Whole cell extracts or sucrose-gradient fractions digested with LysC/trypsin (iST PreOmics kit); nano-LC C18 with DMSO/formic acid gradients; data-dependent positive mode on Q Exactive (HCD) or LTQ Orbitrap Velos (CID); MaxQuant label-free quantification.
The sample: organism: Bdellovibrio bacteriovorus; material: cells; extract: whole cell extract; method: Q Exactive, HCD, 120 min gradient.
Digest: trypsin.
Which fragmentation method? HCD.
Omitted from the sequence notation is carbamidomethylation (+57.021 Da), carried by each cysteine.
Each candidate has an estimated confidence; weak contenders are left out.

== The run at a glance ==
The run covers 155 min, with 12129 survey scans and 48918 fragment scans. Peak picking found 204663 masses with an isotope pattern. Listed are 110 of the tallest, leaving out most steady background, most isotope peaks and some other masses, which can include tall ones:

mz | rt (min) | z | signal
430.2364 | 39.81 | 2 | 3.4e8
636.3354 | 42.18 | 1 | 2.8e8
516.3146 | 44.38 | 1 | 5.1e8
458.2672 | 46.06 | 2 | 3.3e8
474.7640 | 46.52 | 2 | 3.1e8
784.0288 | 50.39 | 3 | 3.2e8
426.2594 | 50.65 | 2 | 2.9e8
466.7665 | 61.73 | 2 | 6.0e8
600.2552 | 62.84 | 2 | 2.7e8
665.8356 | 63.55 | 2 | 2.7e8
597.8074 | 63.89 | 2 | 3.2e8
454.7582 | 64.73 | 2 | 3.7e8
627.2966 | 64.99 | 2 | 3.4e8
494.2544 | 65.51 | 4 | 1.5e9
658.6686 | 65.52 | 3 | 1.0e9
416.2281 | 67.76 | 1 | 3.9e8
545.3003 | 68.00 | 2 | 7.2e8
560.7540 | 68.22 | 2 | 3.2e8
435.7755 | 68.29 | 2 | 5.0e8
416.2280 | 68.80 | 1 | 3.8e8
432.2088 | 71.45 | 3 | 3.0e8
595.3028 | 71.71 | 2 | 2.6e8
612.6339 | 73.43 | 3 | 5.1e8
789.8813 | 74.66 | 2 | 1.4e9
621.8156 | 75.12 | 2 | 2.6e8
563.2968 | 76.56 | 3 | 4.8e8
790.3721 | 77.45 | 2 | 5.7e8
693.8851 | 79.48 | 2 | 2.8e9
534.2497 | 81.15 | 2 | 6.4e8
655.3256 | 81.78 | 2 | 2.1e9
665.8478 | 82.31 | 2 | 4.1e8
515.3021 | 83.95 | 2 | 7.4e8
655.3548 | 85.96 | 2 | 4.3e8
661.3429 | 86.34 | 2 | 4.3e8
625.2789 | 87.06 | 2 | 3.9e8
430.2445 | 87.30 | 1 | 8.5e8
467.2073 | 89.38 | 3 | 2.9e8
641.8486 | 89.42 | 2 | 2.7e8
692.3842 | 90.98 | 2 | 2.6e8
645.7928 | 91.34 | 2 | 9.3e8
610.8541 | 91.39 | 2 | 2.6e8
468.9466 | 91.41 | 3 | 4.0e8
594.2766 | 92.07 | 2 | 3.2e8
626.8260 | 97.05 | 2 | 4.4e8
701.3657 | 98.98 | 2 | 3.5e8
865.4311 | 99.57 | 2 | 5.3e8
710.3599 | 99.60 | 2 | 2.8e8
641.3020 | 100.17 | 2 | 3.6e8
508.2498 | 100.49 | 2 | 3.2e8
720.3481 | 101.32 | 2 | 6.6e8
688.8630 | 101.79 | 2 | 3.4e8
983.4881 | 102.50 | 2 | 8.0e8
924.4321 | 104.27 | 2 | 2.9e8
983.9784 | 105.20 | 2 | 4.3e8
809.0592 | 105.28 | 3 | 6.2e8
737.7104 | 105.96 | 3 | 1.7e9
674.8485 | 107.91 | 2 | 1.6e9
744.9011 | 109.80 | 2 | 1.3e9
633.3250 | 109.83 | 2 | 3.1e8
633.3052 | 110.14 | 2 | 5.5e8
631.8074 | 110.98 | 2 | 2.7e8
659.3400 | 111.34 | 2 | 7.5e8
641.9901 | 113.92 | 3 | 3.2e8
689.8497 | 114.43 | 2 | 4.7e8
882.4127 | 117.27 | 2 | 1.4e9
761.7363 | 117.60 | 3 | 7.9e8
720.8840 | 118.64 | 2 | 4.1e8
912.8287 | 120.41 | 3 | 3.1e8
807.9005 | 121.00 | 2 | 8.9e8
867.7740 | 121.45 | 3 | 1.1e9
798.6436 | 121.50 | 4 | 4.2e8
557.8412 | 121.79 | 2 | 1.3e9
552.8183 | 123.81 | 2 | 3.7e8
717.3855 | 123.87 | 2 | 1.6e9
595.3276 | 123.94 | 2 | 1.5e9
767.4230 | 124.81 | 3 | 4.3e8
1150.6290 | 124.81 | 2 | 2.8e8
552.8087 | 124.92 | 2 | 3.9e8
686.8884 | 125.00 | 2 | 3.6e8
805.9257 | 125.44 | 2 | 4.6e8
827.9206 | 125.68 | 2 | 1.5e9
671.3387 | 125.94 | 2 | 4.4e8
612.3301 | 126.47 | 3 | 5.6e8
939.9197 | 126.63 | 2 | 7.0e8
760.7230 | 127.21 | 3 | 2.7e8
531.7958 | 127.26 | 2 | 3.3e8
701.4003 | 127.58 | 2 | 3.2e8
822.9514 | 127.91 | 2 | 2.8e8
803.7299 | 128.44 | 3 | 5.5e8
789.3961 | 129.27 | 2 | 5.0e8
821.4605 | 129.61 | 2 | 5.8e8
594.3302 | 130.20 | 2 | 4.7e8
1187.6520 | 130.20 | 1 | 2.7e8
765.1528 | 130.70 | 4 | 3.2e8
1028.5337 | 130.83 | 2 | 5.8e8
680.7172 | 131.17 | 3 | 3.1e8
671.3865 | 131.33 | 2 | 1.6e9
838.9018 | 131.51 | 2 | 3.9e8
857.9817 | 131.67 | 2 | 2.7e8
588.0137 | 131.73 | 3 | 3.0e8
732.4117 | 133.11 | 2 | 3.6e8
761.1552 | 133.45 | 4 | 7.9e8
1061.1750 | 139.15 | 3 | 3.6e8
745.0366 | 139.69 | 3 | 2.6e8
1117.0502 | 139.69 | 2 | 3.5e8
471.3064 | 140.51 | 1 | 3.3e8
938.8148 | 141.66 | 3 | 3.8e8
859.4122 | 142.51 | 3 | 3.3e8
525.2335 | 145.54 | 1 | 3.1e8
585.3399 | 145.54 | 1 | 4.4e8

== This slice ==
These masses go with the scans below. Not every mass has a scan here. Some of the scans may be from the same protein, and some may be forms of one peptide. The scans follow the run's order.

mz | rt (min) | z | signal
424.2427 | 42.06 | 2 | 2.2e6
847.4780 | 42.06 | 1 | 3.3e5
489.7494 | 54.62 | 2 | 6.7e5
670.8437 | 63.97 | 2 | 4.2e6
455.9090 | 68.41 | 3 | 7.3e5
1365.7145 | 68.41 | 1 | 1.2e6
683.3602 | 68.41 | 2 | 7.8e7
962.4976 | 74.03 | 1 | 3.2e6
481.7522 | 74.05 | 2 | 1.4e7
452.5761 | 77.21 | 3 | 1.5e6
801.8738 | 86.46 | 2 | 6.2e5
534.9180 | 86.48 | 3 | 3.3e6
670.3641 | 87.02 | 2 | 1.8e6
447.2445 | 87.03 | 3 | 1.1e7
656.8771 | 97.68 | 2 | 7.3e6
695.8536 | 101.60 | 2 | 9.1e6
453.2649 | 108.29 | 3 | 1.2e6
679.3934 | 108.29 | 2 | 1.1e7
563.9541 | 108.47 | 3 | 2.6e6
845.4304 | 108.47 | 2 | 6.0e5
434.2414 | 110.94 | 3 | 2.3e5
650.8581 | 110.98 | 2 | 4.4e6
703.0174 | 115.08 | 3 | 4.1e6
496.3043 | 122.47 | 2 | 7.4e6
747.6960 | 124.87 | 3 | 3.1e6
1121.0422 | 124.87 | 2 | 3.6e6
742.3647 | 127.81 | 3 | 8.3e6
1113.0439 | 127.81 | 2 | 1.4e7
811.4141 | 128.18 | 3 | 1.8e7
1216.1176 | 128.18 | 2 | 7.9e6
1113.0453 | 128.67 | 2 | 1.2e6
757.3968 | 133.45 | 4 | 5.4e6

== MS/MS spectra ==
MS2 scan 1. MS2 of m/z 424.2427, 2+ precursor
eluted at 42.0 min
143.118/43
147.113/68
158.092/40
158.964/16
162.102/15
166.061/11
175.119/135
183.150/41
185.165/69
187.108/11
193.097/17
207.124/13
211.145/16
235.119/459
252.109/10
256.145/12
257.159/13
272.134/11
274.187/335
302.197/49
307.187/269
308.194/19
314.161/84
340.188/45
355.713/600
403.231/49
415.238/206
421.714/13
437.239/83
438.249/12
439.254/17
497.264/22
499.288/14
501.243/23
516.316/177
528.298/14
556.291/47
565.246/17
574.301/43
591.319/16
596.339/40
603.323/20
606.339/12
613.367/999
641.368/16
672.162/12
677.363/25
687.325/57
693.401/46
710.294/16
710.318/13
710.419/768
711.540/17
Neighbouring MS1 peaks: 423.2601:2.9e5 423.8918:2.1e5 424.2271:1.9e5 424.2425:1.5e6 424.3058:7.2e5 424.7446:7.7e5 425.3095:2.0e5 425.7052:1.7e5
Suggested sequence: HPPLEVR
Conf.: 0.99
Protein: Protease HtpX homolog (htpX, Q6MNG9)
Labelled peaks:
- y1-NH3, 158.092
- y1, 175.119
- int PL-CO, 183.150
- a2, 207.124
- int PL, 211.145
- b2, 235.119
- y2-NH3, 257.159
- y2, 274.187
- y5++, 307.187
- int PPL, 308.194
- b3-H2O, 314.161
- int PLE, 340.188
- y6++, 355.713
- y3, 403.231
- precursor-H2O++, 415.238
- int PPLE, 437.239
- int PLEV, 439.254
- y4-NH3, 499.288
- y4, 516.316
- b5-H2O, 556.291
- b5, 574.301
- y5-NH3, 596.339
- y5, 613.367
- y6, 710.419

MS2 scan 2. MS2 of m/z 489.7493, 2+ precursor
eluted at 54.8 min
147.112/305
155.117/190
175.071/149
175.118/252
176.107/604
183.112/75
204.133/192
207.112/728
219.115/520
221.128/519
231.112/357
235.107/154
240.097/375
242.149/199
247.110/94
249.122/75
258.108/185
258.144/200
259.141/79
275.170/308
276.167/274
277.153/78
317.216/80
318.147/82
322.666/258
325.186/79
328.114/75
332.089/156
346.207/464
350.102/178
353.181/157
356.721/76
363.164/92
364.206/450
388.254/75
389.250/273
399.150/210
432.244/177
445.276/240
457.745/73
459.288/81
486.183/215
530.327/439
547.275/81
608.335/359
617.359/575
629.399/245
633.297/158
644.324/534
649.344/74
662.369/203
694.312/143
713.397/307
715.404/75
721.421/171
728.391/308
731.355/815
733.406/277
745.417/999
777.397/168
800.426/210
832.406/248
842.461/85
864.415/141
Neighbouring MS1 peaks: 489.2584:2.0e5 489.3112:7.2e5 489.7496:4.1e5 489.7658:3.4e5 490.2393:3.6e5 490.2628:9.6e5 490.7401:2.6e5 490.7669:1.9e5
Suggested sequence: DSM(ox)VAALQK
Conf.: 0.90
Protein: Protease HtpX homolog (htpX, Q6MNG9)
Labelled peaks:
- y1, 147.112
- a2, 175.071
- y2-NH3, 258.144
- y2, 275.170
- b3-H2O, 332.089
- b3, 350.102
- y3, 388.254
- y4, 459.288
- y5, 530.327
- y6, 629.399

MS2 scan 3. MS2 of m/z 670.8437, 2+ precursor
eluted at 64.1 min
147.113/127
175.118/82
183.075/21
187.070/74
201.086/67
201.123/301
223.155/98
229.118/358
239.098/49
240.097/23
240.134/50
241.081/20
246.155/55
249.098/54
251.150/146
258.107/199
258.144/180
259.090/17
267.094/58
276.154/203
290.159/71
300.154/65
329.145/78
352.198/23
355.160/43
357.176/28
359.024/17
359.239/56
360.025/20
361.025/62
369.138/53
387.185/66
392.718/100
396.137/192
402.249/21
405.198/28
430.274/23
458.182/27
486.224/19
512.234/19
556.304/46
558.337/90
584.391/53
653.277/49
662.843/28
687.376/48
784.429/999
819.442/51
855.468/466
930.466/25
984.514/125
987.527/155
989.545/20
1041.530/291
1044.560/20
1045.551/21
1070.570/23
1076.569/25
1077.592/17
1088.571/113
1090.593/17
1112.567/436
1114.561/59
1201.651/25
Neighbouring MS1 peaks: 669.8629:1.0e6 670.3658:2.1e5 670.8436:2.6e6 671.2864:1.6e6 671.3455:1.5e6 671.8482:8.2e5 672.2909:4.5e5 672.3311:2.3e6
Suggested sequence: VEAGEAPEQALAR
Conf.: 0.99
Protein: 8-oxo-dGTP diphosphatase (mutT, Q6ML06)
Labelled peaks:
- y1, 175.118
- int EA-H2O, 183.075
- int GE, 187.070
- int EA, 201.086
- a2, 201.123
- b2, 229.118
- int EQ-H2O, 240.097
- y2, 246.155
- int EQ, 258.107
- b3, 300.154
- int EQA, 329.145
- int PEQ, 355.160
- b4, 357.176
- y3, 359.239
- y7++, 392.718
- y4, 430.274
- y5, 558.337
- y6, 687.376
- y7, 784.429
- y8, 855.468
- y9, 984.514
- y10, 1041.530
- y11, 1112.567

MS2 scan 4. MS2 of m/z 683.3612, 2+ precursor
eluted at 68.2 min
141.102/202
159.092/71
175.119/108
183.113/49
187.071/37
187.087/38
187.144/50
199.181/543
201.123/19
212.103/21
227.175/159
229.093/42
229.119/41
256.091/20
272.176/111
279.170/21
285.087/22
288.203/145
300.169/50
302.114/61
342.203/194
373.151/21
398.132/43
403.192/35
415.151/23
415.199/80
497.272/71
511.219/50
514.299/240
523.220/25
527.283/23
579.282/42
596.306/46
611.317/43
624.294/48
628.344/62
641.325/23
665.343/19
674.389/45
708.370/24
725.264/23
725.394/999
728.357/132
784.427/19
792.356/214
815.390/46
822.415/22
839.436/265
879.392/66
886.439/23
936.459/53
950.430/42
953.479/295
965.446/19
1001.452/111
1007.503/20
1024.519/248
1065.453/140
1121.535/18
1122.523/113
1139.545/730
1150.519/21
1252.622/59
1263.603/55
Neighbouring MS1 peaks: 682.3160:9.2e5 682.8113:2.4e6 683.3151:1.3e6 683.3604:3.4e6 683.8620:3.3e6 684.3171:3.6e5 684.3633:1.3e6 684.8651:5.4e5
Suggested sequence: IIDANNPNPELR
Conf.: 0.99
Protein: Protease HtpX homolog (htpX, Q6MNG9)
Labelled peaks:
- y1, 175.119
- int DA, 187.071
- a2, 199.181
- int ID-CO, 201.123
- int NP, 212.103
- b2, 227.175
- int NN, 229.093
- int ID, 229.119
- y2, 288.203
- b3, 342.203
- y4-NH3, 497.272
- y4, 514.299
- b5, 527.283
- y5-NH3, 611.317
- b6-NH3, 624.294
- y5, 628.344
- b6, 641.325
- y6-NH3, 708.370
- y6, 725.394
- y7-NH3, 822.415
- y7, 839.436
- y8-NH3, 936.459
- y8, 953.479
- y9, 1024.519
- y10-H2O, 1121.535
- y10-NH3, 1122.523
- y10, 1139.545
- y11, 1252.622

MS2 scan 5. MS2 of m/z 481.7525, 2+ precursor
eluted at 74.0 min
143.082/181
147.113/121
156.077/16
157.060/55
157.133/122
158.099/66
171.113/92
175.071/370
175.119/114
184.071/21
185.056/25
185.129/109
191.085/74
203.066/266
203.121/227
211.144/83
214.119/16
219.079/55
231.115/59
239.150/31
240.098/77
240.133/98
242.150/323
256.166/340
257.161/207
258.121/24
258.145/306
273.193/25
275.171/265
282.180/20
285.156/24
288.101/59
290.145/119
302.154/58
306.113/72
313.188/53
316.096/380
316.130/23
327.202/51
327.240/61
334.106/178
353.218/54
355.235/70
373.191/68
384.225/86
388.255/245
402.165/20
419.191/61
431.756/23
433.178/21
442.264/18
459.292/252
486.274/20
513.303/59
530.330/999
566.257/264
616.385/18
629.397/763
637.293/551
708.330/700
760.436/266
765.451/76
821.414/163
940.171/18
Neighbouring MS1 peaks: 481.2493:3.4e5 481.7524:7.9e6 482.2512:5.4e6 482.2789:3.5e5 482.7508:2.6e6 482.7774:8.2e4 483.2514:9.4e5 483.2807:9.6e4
Against scan 2, the neutral mass is about 15.99 Da lighter. Shared peaks include that scan's y1, y2, y3, y4, y5 and y6. Moved by the same mass: that scan's b3 to 334.106.
Suggested sequence: DSMVAALQK
Conf.: 0.99
Protein: Protease HtpX homolog (htpX, Q6MNG9)
Labelled peaks:
- int AA, 143.082
- y1, 147.113
- int AL-CO, 157.133
- int VA, 171.113
- a2, 175.071
- b2-H2O, 185.056
- int AL, 185.129
- int SM-CO, 191.085
- b2, 203.066
- int MV-CO, 203.121
- int SM, 219.079
- int MV, 231.115
- int LQ, 242.150
- int AAL, 256.166
- y2-H2O, 257.161
- y2-NH3, 258.145
- y2, 275.171
- int MVA, 302.154
- a3, 306.113
- int ALQ, 313.188
- b3-H2O, 316.096
- b3, 334.106
- int VAAL, 355.235
- int MVAA, 373.191
- int AALQ, 384.225
- y3, 388.255
- b4, 433.178
- y4-NH3, 442.264
- y4, 459.292
- y5-NH3, 513.303
- y5, 530.330
- y6, 629.397
- y7, 760.436

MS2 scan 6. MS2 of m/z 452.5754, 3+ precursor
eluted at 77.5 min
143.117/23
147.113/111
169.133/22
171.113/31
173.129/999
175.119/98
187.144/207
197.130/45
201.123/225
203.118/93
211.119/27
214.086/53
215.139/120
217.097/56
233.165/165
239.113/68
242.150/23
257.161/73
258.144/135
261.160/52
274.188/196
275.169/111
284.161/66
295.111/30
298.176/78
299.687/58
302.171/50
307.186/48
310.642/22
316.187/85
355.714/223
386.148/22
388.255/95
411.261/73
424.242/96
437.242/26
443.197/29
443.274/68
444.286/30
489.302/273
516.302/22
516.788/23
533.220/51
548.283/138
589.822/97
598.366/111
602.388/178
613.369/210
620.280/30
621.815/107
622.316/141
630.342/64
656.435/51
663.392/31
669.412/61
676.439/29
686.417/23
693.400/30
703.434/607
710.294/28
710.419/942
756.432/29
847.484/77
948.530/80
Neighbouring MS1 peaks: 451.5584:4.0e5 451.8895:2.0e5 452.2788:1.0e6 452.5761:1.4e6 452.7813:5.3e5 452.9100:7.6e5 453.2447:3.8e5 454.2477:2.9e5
Relative to scan 1, this peptide measures about 508.23 Da heavier. Shared peaks include that scan's y1, y2, y5, y5++, y6 and y6++.
Suggested sequence: LFM(ox)THPPLEVR
Conf.: 0.99
Protein: Protease HtpX homolog (htpX, Q6MNG9)
Labelled peaks:
- y1, 175.119
- a2, 233.165
- y2-NH3, 257.161
- b2, 261.160
- y2, 274.188
- y5-H2O++, 298.176
- y5++, 307.186
- y6++, 355.714
- int M(ox)TH, 386.148
- y7++, 424.242
- int PPLE, 437.242
- int FM(ox)TH, 533.220
- y9++, 548.283
- y10-CH4SO++, 589.822
- y5, 613.369
- y10++, 621.815
- y10++ isotope, 622.316
- y6-NH3, 693.400
- y6, 710.419
- y7, 847.484
- y8, 948.530

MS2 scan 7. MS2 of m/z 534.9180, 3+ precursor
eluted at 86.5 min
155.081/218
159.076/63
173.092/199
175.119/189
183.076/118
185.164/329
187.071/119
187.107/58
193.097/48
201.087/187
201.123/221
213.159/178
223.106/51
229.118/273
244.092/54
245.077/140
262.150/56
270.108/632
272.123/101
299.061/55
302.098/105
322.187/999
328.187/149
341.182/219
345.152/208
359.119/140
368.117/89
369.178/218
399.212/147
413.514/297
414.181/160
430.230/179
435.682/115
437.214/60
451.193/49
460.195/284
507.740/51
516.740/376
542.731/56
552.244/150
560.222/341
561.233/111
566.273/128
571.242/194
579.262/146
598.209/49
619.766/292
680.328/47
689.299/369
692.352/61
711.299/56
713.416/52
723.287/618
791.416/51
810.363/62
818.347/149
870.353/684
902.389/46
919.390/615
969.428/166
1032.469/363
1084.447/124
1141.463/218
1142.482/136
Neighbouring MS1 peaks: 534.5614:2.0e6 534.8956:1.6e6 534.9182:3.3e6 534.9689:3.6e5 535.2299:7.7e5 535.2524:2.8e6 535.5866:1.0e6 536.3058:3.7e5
Suggested sequence: GGEDLVLTEHDDFR
Conf.: 0.99
Protein: 8-oxo-dGTP diphosphatase (mutT, Q6ML06)
Labelled peaks:
- y1, 175.119
- b3, 244.092
- int GED, 302.098
- y2, 322.187
- int DLV, 328.187
- y5++, 345.152
- b4, 359.119
- int HDD, 368.117
- y3, 437.214
- y7-H2O++, 451.193
- y7++, 460.195
- y8-H2O++, 507.740
- y8++, 516.740
- y4, 552.244
- y9++, 566.273
- y11++, 680.328
- y5, 689.299
- y6, 818.347
- y7, 919.390
- y8, 1032.469

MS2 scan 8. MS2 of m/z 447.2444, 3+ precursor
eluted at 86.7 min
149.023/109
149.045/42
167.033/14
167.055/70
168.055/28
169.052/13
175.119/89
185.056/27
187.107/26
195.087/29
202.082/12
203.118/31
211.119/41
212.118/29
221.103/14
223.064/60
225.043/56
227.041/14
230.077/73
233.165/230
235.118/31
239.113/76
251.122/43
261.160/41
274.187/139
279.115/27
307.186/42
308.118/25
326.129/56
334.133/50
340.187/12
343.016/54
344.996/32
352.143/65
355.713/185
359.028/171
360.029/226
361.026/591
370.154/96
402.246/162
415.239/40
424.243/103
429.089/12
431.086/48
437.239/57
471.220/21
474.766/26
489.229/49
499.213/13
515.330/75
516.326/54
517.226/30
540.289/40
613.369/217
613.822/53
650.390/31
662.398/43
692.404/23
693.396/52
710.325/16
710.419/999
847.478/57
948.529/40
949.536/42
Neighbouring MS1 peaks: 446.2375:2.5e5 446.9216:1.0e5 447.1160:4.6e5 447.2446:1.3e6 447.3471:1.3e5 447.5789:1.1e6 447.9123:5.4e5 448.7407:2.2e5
Against scan 6, this peptide measures about 15.99 Da lighter. Shared peaks include scan 6's y2, y5, y5++, y6, y6++, y7, y7++ and y8. Shifted by that mass, divided by the ion's charge: scan 6's y9++ to 540.289, y10++ to 613.822.
Suggested sequence: LFMTHPPLEVR
Conf.: 0.99
Protein: Protease HtpX homolog (htpX, Q6MNG9)
Labelled peaks:
- y1, 175.119
- int TH-CO, 211.119
- int TH-H2O, 221.103
- a2, 233.165
- int HP, 235.118
- int TH, 239.113
- int FM-CO, 251.122
- b2, 261.160
- y2, 274.187
- int FM, 279.115
- y5++, 307.186
- int PLE, 340.187
- int MTH-H2O, 352.143
- y6++, 355.713
- int MTH, 370.154
- y7-H2O++, 415.239
- y7++, 424.243
- int PPLE, 437.239
- y8++, 474.766
- int FMTH, 517.226
- y9++, 540.289
- y5, 613.369
- y10++, 613.822
- y6-H2O, 692.404
- y6-NH3, 693.396
- y6, 710.419
- y7, 847.478
- y8, 948.529
- y8 isotope, 949.536

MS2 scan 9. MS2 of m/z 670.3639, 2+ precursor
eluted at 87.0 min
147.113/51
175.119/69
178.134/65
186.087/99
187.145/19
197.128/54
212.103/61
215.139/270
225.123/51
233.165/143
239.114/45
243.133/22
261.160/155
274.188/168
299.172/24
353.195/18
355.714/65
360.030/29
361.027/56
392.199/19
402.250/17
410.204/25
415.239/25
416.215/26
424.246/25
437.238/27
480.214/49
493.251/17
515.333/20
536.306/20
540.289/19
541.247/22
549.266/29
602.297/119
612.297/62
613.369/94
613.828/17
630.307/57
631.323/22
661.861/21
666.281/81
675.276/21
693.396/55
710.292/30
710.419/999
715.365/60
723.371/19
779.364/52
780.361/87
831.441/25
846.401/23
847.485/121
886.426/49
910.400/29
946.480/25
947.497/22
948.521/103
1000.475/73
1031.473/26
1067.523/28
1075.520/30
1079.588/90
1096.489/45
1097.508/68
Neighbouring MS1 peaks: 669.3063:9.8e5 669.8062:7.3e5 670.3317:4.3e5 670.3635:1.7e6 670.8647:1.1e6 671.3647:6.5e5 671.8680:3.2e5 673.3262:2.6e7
The same neutral mass as scan 8, in a different charge state and at about the same time. Recurring here: that scan's y5, y6, y6++, y7, y7++, y8, y9++ and y10++.
Suggested sequence: LFMTHPPLEVR
Conf.: 0.99
Protein: Protease HtpX homolog (htpX, Q6MNG9)
Labelled peaks:
- y1, 175.119
- int LE-CO, 215.139
- int LE-H2O, 225.123
- a2, 233.165
- int TH, 239.114
- int LE, 243.133
- b2, 261.160
- y2, 274.188
- y6++, 355.714
- b3, 392.199
- y7-H2O++, 415.239
- y7++, 424.246
- int PPLE, 437.238
- b4, 493.251
- int PPLEV, 536.306
- y9++, 540.289
- b5-H2O, 612.297
- y5, 613.369
- y10++, 613.828
- b5, 630.307
- precursor-NH3++, 661.861
- y6-NH3, 693.396
- y6, 710.419
- y7, 847.485
- y8, 948.521
- y9, 1079.588

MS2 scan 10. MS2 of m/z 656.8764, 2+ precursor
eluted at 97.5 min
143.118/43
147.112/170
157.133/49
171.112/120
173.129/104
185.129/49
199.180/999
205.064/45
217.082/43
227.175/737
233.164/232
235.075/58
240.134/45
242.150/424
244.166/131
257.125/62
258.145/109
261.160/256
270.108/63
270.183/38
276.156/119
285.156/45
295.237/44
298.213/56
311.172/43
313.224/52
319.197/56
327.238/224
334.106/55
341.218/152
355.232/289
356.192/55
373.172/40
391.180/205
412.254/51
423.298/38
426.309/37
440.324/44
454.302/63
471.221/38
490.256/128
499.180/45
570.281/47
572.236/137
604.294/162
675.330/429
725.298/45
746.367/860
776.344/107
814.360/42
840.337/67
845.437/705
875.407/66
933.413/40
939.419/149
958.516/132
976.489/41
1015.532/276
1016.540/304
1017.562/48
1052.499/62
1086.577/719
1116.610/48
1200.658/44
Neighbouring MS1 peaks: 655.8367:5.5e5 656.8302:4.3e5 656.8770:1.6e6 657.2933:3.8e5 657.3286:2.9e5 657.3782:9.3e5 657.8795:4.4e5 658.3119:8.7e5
Suggested sequence: ILAGLVAANVDEK
Conf.: 0.99
Protein: Protease HtpX homolog (htpX, Q6MNG9)
Labelled peaks:
- int GL-CO, 143.118
- y1, 147.112
- int LA-CO, 157.133
- int GL, 171.112
- int LA, 185.129
- a2, 199.180
- b2, 227.175
- int LAG, 242.150
- int AAN, 257.125
- y2-H2O, 258.145
- int GLV, 270.183
- y2, 276.156
- int ANV, 285.156
- b3, 298.213
- a4, 327.238
- int AGLV, 341.218
- b4, 355.232
- int VAAN, 356.192
- y3-H2O, 373.172
- y3, 391.180
- y4, 490.256
- y5, 604.294
- y6, 675.330
- y7, 746.367
- y8, 845.437
- y9, 958.516
- y10, 1015.532
- y10 isotope, 1016.540
- y11, 1086.577

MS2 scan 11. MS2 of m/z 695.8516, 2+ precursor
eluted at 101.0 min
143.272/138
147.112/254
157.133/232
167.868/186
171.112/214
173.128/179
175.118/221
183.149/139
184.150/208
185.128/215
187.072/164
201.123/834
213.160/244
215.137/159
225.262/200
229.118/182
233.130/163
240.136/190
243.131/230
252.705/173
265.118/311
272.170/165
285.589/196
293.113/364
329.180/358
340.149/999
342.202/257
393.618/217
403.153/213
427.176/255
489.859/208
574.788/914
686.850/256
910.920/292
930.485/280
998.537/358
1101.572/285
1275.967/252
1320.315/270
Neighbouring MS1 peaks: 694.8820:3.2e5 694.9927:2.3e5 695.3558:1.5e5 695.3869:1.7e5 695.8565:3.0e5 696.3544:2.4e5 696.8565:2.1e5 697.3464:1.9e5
Suggested sequence: none found

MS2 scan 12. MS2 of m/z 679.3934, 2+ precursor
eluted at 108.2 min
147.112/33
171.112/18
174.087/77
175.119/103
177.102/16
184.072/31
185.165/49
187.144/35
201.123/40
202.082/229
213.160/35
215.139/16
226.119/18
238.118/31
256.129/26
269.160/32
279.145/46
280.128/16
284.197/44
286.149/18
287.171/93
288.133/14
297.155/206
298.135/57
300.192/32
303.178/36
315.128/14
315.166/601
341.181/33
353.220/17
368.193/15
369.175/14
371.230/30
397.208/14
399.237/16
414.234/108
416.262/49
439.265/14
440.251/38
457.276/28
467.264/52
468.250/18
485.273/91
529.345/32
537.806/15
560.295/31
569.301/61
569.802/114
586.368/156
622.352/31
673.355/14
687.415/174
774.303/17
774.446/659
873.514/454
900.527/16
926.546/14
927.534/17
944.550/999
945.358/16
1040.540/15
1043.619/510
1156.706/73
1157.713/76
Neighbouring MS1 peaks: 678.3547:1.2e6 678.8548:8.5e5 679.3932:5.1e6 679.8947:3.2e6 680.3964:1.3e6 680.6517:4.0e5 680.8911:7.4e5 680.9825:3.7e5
Suggested sequence: NSLVAVSTGLLQR
Conf.: 0.99
Protein: Protease HtpX homolog (htpX, Q6MNG9)
Labelled peaks:
- int VA, 171.112
- a2, 174.087
- y1, 175.119
- b2-H2O, 184.072
- int LV-CO, 185.165
- int SL, 201.123
- b2, 202.082
- int LV, 213.160
- int LVA, 284.197
- y2-NH3, 286.149
- a3, 287.171
- b3-H2O, 297.155
- int SLV, 300.192
- y2, 303.178
- b3, 315.166
- int SLVA, 371.230
- b4-NH3, 397.208
- y3-NH3, 399.237
- b4, 414.234
- y3, 416.262
- a5, 457.276
- b5-H2O, 467.264
- b5, 485.273
- y4, 529.345
- y5, 586.368
- y6, 687.415
- y7, 774.446
- y8, 873.514
- y9-H2O, 926.546
- y9, 944.550
- y10, 1043.619
- y11, 1156.706
- y11 isotope, 1157.713

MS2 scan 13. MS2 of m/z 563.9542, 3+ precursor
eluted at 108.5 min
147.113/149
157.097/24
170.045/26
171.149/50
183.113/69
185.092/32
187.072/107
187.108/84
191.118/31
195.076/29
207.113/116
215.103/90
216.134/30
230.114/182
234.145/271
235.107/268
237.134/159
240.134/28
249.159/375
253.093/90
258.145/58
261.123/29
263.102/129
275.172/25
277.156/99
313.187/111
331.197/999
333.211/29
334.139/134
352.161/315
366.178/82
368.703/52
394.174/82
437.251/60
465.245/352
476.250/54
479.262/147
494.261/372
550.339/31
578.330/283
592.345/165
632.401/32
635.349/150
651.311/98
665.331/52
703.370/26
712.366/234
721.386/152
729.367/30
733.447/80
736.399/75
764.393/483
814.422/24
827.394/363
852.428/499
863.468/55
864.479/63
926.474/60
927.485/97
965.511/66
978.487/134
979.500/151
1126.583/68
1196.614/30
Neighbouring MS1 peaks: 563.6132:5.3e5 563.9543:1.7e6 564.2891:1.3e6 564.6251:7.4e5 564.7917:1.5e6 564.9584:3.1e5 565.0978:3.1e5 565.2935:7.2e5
Suggested sequence: VHDLIGEVDFAYPSK
Conf.: 0.99
Protein: 8-oxo-dGTP diphosphatase (mutT, Q6ML06)
Labelled peaks:
- y1, 147.113
- y3-H2O++, 157.097
- int PS, 185.092
- int GE, 187.072
- int VD-CO, 187.108
- int AY-CO, 207.113
- int VD, 215.103
- y2-H2O, 216.134
- y2, 234.145
- int AY, 235.107
- b2, 237.134
- int HD, 253.093
- int YP, 261.123
- int DF, 263.102
- y3-H2O, 313.187
- y3, 331.197
- int DFA, 334.139
- b3, 352.161
- int HDL, 366.178
- a4, 437.251
- b4, 465.245
- y4-H2O, 476.250
- int HDLI, 479.262
- y4, 494.261
- a5, 550.339
- b5, 578.330
- b6, 635.349
- y6, 712.366
- a7, 736.399
- b7, 764.393
- y7, 827.394
- b8, 863.468
- b9, 978.487

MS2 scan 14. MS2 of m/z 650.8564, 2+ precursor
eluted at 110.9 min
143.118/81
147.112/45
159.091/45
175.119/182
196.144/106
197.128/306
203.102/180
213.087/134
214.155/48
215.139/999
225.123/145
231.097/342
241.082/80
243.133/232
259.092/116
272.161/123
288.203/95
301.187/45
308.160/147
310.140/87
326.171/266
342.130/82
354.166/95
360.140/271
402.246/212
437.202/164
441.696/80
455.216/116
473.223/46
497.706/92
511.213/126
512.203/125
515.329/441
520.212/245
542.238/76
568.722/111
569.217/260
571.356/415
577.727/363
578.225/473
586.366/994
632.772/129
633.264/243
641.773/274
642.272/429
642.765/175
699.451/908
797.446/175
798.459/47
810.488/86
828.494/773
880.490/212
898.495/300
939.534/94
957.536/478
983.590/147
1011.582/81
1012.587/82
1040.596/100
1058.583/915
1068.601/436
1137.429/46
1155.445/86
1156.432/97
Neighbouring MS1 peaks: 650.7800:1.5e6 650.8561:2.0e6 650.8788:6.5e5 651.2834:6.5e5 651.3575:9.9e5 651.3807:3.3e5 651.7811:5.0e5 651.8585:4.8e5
Suggested sequence: EITEELALNIR
Conf.: 0.99
Protein: 8-oxo-dGTP diphosphatase (mutT, Q6ML06)
Labelled peaks:
- y1, 175.119
- int TE-CO, 203.102
- int TE-H2O, 213.087
- a2, 215.139
- b2-H2O, 225.123
- int TE, 231.097
- int EE-H2O, 241.082
- b2, 243.133
- int EE, 259.092
- y2, 288.203
- b3-H2O, 326.171
- int TEE-H2O, 342.130
- int TEE, 360.140
- y3, 402.246
- b4-H2O, 455.216
- b4, 473.223
- y4, 515.329
- y5, 586.366
- y6, 699.451
- y7-H2O, 810.488
- y7, 828.494
- y8-H2O, 939.534
- y8, 957.536
- y9, 1058.583

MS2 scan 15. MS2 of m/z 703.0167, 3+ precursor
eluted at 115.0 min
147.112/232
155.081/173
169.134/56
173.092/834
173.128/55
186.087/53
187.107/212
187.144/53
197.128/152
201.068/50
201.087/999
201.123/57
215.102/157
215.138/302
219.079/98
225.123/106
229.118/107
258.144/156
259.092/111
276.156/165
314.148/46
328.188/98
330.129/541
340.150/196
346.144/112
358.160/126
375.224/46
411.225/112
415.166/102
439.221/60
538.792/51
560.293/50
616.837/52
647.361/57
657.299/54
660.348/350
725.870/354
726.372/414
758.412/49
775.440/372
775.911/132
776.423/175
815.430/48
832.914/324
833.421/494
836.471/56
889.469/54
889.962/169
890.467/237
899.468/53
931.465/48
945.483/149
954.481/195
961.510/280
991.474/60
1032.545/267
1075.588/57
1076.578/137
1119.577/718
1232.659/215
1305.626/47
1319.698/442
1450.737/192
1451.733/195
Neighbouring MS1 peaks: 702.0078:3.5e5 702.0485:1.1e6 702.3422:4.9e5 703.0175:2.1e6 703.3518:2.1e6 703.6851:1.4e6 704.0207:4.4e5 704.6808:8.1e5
Suggested sequence: AEEIDVMSLSAADRPFVEK
Conf.: 0.99
Protein: 8-oxo-dGTP diphosphatase (mutT, Q6ML06)
Labelled peaks:
- y1, 147.112
- a2, 173.092
- int SL-CO, 173.128
- int DV-CO, 187.107
- int MS-H2O, 201.068
- b2, 201.087
- int SL, 201.123
- int DV, 215.102
- int MS, 219.079
- int ID, 229.118
- y2-H2O, 258.144
- int EE, 259.092
- y2, 276.156
- int IDV, 328.188
- b3, 330.129
- int EID-H2O, 340.150
- int DVM, 346.144
- int EID, 358.160
- y3, 375.224
- y10++, 560.293
- y11++, 616.837
- b6, 657.299
- y12++, 660.348
- y13++, 725.870
- y13++ isotope, 726.372
- y6-NH3, 758.412
- y6, 775.440
- y15++, 832.914
- y15++ isotope, 833.421
- y16++, 889.469
- y7, 890.467
- y17-NH3++, 945.483
- y8, 961.510
- y9, 1032.545
- y10, 1119.577
- y11, 1232.659
- y12, 1319.698
- y13, 1450.737
- y13 isotope, 1451.733

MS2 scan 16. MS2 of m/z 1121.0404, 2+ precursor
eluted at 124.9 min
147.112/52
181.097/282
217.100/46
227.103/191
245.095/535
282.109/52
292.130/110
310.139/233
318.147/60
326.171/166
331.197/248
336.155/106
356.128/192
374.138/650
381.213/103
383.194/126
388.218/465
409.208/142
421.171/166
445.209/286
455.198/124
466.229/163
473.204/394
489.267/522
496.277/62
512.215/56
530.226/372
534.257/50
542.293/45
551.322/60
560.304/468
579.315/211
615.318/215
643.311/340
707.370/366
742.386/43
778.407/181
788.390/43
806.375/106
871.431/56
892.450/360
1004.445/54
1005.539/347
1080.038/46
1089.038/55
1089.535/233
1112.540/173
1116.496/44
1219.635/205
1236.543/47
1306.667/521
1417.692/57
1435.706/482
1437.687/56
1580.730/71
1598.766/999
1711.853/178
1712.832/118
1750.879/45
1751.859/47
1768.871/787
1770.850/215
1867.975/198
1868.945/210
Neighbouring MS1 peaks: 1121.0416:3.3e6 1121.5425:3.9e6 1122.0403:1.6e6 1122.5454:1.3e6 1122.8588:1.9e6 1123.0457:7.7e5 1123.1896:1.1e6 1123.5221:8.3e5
Suggested sequence: M(ox)PEVGIYESVDINAFATGPSK
Conf.: 0.99
Protein: Protease HtpX homolog (htpX, Q6MNG9)
Labelled peaks:
- y1, 147.112
- b2-CH4SO, 181.097
- a2, 217.100
- int PE, 227.103
- b2, 245.095
- b3-CH4SO, 310.139
- int PEV, 326.171
- y3, 331.197
- b3-H2O, 356.128
- b3, 374.138
- int PEVG, 383.194
- y4, 388.218
- b4-CH4SO, 409.208
- a4, 445.209
- b4-H2O, 455.198
- b5-CH4SO, 466.229
- b4, 473.204
- y5, 489.267
- int PEVGI, 496.277
- b5-H2O, 512.215
- b5, 530.226
- y6-H2O, 542.293
- y6, 560.304
- b6-CH4SO, 579.315
- a6, 615.318
- b6, 643.311
- y7, 707.370
- y8, 778.407
- b7, 806.375
- y9, 892.450
- b9-H2O, 1004.445
- y10, 1005.539
- precursor-CH4SO++, 1089.038
- y12, 1219.635
- b11, 1236.543
- y13, 1306.667
- y14-H2O, 1417.692
- y14, 1435.706
- y15, 1598.766
- y16, 1711.853
- y17-NH3, 1751.859
- y17, 1768.871

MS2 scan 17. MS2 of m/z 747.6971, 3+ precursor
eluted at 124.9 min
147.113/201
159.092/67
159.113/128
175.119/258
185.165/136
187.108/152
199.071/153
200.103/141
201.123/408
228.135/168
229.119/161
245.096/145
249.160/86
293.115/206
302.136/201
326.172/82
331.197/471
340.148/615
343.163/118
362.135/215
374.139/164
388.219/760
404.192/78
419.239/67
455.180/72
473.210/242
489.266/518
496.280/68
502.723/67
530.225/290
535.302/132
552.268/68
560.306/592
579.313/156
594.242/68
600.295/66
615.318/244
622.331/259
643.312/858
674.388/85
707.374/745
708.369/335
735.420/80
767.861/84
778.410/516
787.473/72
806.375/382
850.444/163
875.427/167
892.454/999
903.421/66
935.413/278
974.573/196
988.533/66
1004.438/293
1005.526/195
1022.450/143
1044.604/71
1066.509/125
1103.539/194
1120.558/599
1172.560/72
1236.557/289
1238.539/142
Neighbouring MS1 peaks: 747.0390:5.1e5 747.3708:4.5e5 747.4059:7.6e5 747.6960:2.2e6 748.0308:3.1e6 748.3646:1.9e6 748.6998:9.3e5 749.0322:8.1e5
Same neutral mass as scan 16, at another charge and at about the same time. The peaks in common include that scan's y3, y4, y5, y6, y7, y8, y9 and y10.
Suggested sequence: M(ox)PEVGIYESVDINAFATGPSK
Conf.: 0.99
Protein: Protease HtpX homolog (htpX, Q6MNG9)
Labelled peaks:
- y1, 147.113
- int SV-CO, 159.113
- int SV, 187.108
- int EV-CO, 201.123
- int IN, 228.135
- int EV, 229.119
- b2, 245.096
- int YE, 293.115
- int SVD, 302.136
- int PEV, 326.172
- y3, 331.197
- int DIN, 343.163
- b3, 374.139
- y4, 388.219
- int NAFA, 404.192
- b4, 473.210
- y5, 489.266
- int PEVGI, 496.280
- b5, 530.225
- y11-NH3++, 552.268
- y6, 560.306
- b6-CH4SO, 579.313
- a6, 615.318
- b6, 643.312
- y7, 707.374
- y8, 778.410
- b7, 806.375
- y9-NH3, 875.427
- y9, 892.454
- b8, 935.413
- b9-H2O, 1004.438
- y10, 1005.526
- b9, 1022.450
- y11-NH3, 1103.539
- y11, 1120.558
- b11, 1236.557

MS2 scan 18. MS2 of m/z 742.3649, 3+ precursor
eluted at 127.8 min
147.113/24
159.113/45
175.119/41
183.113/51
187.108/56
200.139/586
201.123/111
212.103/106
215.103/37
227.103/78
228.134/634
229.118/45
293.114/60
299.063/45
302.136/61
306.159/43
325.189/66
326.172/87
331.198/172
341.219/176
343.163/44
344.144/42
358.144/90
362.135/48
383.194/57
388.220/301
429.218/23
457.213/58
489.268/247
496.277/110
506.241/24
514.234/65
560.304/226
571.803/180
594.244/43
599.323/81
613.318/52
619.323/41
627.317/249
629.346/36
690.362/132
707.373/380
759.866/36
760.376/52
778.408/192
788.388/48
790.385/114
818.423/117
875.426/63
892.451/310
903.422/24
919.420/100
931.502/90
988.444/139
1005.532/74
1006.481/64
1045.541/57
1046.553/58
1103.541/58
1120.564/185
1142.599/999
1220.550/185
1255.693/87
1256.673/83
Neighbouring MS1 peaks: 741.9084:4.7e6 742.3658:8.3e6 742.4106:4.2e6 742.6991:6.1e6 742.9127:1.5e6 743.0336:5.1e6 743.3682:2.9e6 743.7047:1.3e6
Relative to scan 16, this peptide measures about 15.99 Da lighter. The peaks in common include that scan's y3, y4, y5, y6, y7, y8, y9 and y10. Shifted by that mass: scan 16's b3 to 358.144, b4 to 457.213, b5 to 514.234, b6 to 627.317, b7 to 790.385.
Suggested sequence: MPEVGIYESVDINAFATGPSK
Conf.: 0.99
Protein: Protease HtpX homolog (htpX, Q6MNG9)
Labelled peaks:
- y1, 147.113
- int SVD, 302.136
- int PEV, 326.172
- y3, 331.198
- int DIN, 343.163
- b3, 358.144
- int PEVG, 383.194
- y4, 388.220
- a4, 429.218
- b4, 457.213
- y5, 489.268
- int PEVGI, 496.277
- b5, 514.234
- y6, 560.304
- a6, 599.323
- b6, 627.317
- y7, 707.373
- y8, 778.408
- b7, 790.385
- y9-NH3, 875.426
- y9, 892.451
- b8, 919.420
- b9-H2O, 988.444
- y10, 1005.532
- y11-NH3, 1103.541
- y11, 1120.564
- b11, 1220.550

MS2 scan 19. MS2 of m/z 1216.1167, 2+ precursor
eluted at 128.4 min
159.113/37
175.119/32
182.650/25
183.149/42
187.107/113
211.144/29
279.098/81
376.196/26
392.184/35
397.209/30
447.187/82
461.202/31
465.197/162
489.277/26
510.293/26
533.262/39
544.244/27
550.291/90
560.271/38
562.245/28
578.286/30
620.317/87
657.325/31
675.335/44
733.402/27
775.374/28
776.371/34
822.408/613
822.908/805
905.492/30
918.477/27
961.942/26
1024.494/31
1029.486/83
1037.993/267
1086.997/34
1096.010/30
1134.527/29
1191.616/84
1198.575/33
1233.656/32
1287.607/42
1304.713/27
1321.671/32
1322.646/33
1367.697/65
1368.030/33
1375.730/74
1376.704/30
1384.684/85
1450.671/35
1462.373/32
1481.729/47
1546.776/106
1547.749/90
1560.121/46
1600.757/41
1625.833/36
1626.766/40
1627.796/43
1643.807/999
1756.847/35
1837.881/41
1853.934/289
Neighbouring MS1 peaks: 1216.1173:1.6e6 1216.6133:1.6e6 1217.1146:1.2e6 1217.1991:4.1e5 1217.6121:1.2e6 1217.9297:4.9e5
Suggested sequence: SVYDLPIPPEEGQTATLMISNR
Conf.: 0.99
Protein: Protease HtpX homolog (htpX, Q6MNG9)
Labelled peaks:
- a2, 159.113
- y1, 175.119
- int LP-CO, 183.149
- b2, 187.107
- int LP, 211.144
- int YD, 279.098
- y3, 376.196
- int YDL, 392.184
- b4-H2O, 447.187
- b4, 465.197
- y4, 489.277
- a5, 550.291
- b5-H2O, 560.271
- b5, 578.286
- y5, 620.317
- b6-H2O, 657.325
- b6, 675.335
- y6, 733.402
- y15++, 822.408
- y15++ isotope, 822.908
- y8, 905.492
- y17-H2O++, 918.477
- y11, 1191.616
- y14, 1546.776
- y15-NH3, 1626.766
- y15, 1643.807
- y17, 1853.934

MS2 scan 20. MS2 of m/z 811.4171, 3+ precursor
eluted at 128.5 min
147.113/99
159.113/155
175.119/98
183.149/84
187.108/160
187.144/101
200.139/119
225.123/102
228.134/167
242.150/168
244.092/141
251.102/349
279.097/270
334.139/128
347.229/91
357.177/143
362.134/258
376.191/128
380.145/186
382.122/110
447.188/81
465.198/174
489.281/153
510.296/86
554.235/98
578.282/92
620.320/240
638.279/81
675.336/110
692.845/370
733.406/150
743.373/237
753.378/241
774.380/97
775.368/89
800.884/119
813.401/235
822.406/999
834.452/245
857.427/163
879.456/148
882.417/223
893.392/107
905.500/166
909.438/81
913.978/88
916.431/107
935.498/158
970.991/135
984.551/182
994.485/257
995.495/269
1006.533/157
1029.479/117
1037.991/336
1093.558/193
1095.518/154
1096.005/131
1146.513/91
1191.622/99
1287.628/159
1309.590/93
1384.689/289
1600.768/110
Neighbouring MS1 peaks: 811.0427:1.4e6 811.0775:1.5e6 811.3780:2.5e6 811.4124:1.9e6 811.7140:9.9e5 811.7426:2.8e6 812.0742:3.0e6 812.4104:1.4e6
Suggested sequence: SVYDLPIPPEEGQTATLMISNR isolated at M+1
Conf.: 0.90
Protein: Protease HtpX homolog (htpX, Q6MNG9)
Labelled peaks:
- a2, 159.113
- y1, 175.119
- b2, 187.108
- y3, 376.191
- b4-H2O, 447.188
- b4, 465.198
- y4, 489.281
- b5, 578.282
- y5, 620.320
- int PPEEGQ, 638.279
- b6, 675.336
- y6, 733.406
- y15-H2O++, 813.401
- y15++, 822.406
- y7, 834.452
- y8, 905.500
- y9, 1006.533
- b10-H2O, 1093.558
- y11, 1191.622

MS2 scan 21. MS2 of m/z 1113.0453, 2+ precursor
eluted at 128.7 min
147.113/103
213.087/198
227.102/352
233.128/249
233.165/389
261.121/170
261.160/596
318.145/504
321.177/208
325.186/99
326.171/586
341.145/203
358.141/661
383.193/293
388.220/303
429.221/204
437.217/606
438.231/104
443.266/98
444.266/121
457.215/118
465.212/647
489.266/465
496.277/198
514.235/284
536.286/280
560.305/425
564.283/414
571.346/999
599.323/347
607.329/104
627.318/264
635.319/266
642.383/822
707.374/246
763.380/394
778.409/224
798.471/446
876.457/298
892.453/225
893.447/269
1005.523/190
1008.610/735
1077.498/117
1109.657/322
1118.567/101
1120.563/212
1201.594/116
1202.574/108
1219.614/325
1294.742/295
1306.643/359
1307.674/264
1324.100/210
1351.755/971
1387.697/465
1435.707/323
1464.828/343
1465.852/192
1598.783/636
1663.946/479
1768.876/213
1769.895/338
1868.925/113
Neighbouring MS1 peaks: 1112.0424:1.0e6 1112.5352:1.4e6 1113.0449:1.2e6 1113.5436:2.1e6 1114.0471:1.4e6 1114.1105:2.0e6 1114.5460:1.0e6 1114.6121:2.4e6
The same neutral mass as scan 18, in a different charge state. Recurring here: that scan's y1, y4, y5, y6, y7, y8, y9 and y11.
Suggested sequence: MPEVGIYESVDINAFATGPSK
Conf.: 0.99
Protein: Protease HtpX homolog (htpX, Q6MNG9)
Labelled peaks:
- y1, 147.113
- int PEV, 326.171
- b3, 358.141
- int PEVG, 383.193
- y4, 388.220
- b4, 457.215
- y5, 489.266
- int PEVGI, 496.277
- b5, 514.235
- y6, 560.305
- a6, 599.323
- b6, 627.318
- y7, 707.374
- y8, 778.409
- y9, 892.453
- y11, 1120.563
- y14, 1435.707
- y15, 1598.783
- y17, 1768.876

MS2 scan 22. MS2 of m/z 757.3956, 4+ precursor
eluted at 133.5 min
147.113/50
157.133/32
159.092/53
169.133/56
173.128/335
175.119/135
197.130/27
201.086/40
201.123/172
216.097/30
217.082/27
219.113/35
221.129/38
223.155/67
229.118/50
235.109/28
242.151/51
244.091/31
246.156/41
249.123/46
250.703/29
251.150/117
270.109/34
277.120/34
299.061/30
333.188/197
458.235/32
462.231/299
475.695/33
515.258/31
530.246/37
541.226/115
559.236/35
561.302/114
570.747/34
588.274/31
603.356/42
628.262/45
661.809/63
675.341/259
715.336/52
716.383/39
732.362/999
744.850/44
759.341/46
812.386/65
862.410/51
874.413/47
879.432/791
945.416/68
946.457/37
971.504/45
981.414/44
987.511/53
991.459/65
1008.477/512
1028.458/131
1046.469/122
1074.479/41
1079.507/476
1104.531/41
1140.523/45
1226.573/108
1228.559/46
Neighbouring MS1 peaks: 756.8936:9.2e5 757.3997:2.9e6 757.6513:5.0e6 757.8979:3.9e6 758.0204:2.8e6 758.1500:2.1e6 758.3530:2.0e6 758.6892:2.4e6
Suggested sequence: unassigned

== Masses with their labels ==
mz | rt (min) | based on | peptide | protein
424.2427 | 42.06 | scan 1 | HPPLEVR | htpX
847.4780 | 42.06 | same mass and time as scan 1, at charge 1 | HPPLEVR | htpX
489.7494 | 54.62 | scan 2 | DSM(ox)VAALQK | htpX
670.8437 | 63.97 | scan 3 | VEAGEAPEQALAR | mutT
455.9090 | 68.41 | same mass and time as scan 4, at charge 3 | IIDANNPNPELR | htpX
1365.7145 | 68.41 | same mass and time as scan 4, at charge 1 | IIDANNPNPELR | htpX
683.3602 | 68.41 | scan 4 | IIDANNPNPELR | htpX
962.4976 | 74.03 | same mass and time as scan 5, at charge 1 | DSMVAALQK | htpX
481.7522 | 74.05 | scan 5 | DSMVAALQK | htpX
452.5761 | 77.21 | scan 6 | LFM(ox)THPPLEVR | htpX
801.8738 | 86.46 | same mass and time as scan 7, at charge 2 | GGEDLVLTEHDDFR | mutT
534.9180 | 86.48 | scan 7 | GGEDLVLTEHDDFR | mutT
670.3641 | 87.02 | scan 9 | LFMTHPPLEVR | htpX
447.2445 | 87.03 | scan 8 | LFMTHPPLEVR | htpX
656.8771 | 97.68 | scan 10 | ILAGLVAANVDEK | htpX
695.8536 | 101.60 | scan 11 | unknown | -
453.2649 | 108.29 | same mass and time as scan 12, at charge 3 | NSLVAVSTGLLQR | htpX
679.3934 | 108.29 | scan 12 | NSLVAVSTGLLQR | htpX
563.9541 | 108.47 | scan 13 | VHDLIGEVDFAYPSK | mutT
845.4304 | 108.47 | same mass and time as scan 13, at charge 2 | VHDLIGEVDFAYPSK | mutT
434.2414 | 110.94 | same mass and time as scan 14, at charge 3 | EITEELALNIR | mutT
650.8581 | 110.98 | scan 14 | EITEELALNIR | mutT
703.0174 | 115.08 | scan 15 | AEEIDVMSLSAADRPFVEK | mutT
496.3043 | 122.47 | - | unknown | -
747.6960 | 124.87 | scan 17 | M(ox)PEVGIYESVDINAFATGPSK | htpX
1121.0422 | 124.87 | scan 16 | M(ox)PEVGIYESVDINAFATGPSK | htpX
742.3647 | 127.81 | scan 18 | MPEVGIYESVDINAFATGPSK | htpX
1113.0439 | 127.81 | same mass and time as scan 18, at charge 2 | MPEVGIYESVDINAFATGPSK | htpX
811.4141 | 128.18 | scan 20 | SVYDLPIPPEEGQTATLMISNR isolated at M+1 | htpX
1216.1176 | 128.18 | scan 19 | SVYDLPIPPEEGQTATLMISNR | htpX
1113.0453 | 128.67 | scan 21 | MPEVGIYESVDINAFATGPSK | htpX
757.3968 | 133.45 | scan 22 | unknown | -

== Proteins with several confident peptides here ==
- Scans 1, 2, 4, 5, 6, 8, 9, 10, 12, 16, 17, 18, 19, 20 and 21: 8 peptides of Protease HtpX homolog (htpX, Q6MNG9). These scans cover residues 75-86, 104-124, 126-138, 180-192, 239-247, 250-271 and 279-289 of its 298 residues.
- Scans 3, 7, 13, 14 and 15: 5 peptides of 8-oxo-dGTP diphosphatase (mutT, Q6ML06). These scans cover residues 45-83, 96-109 and 113-131 of its 139 residues.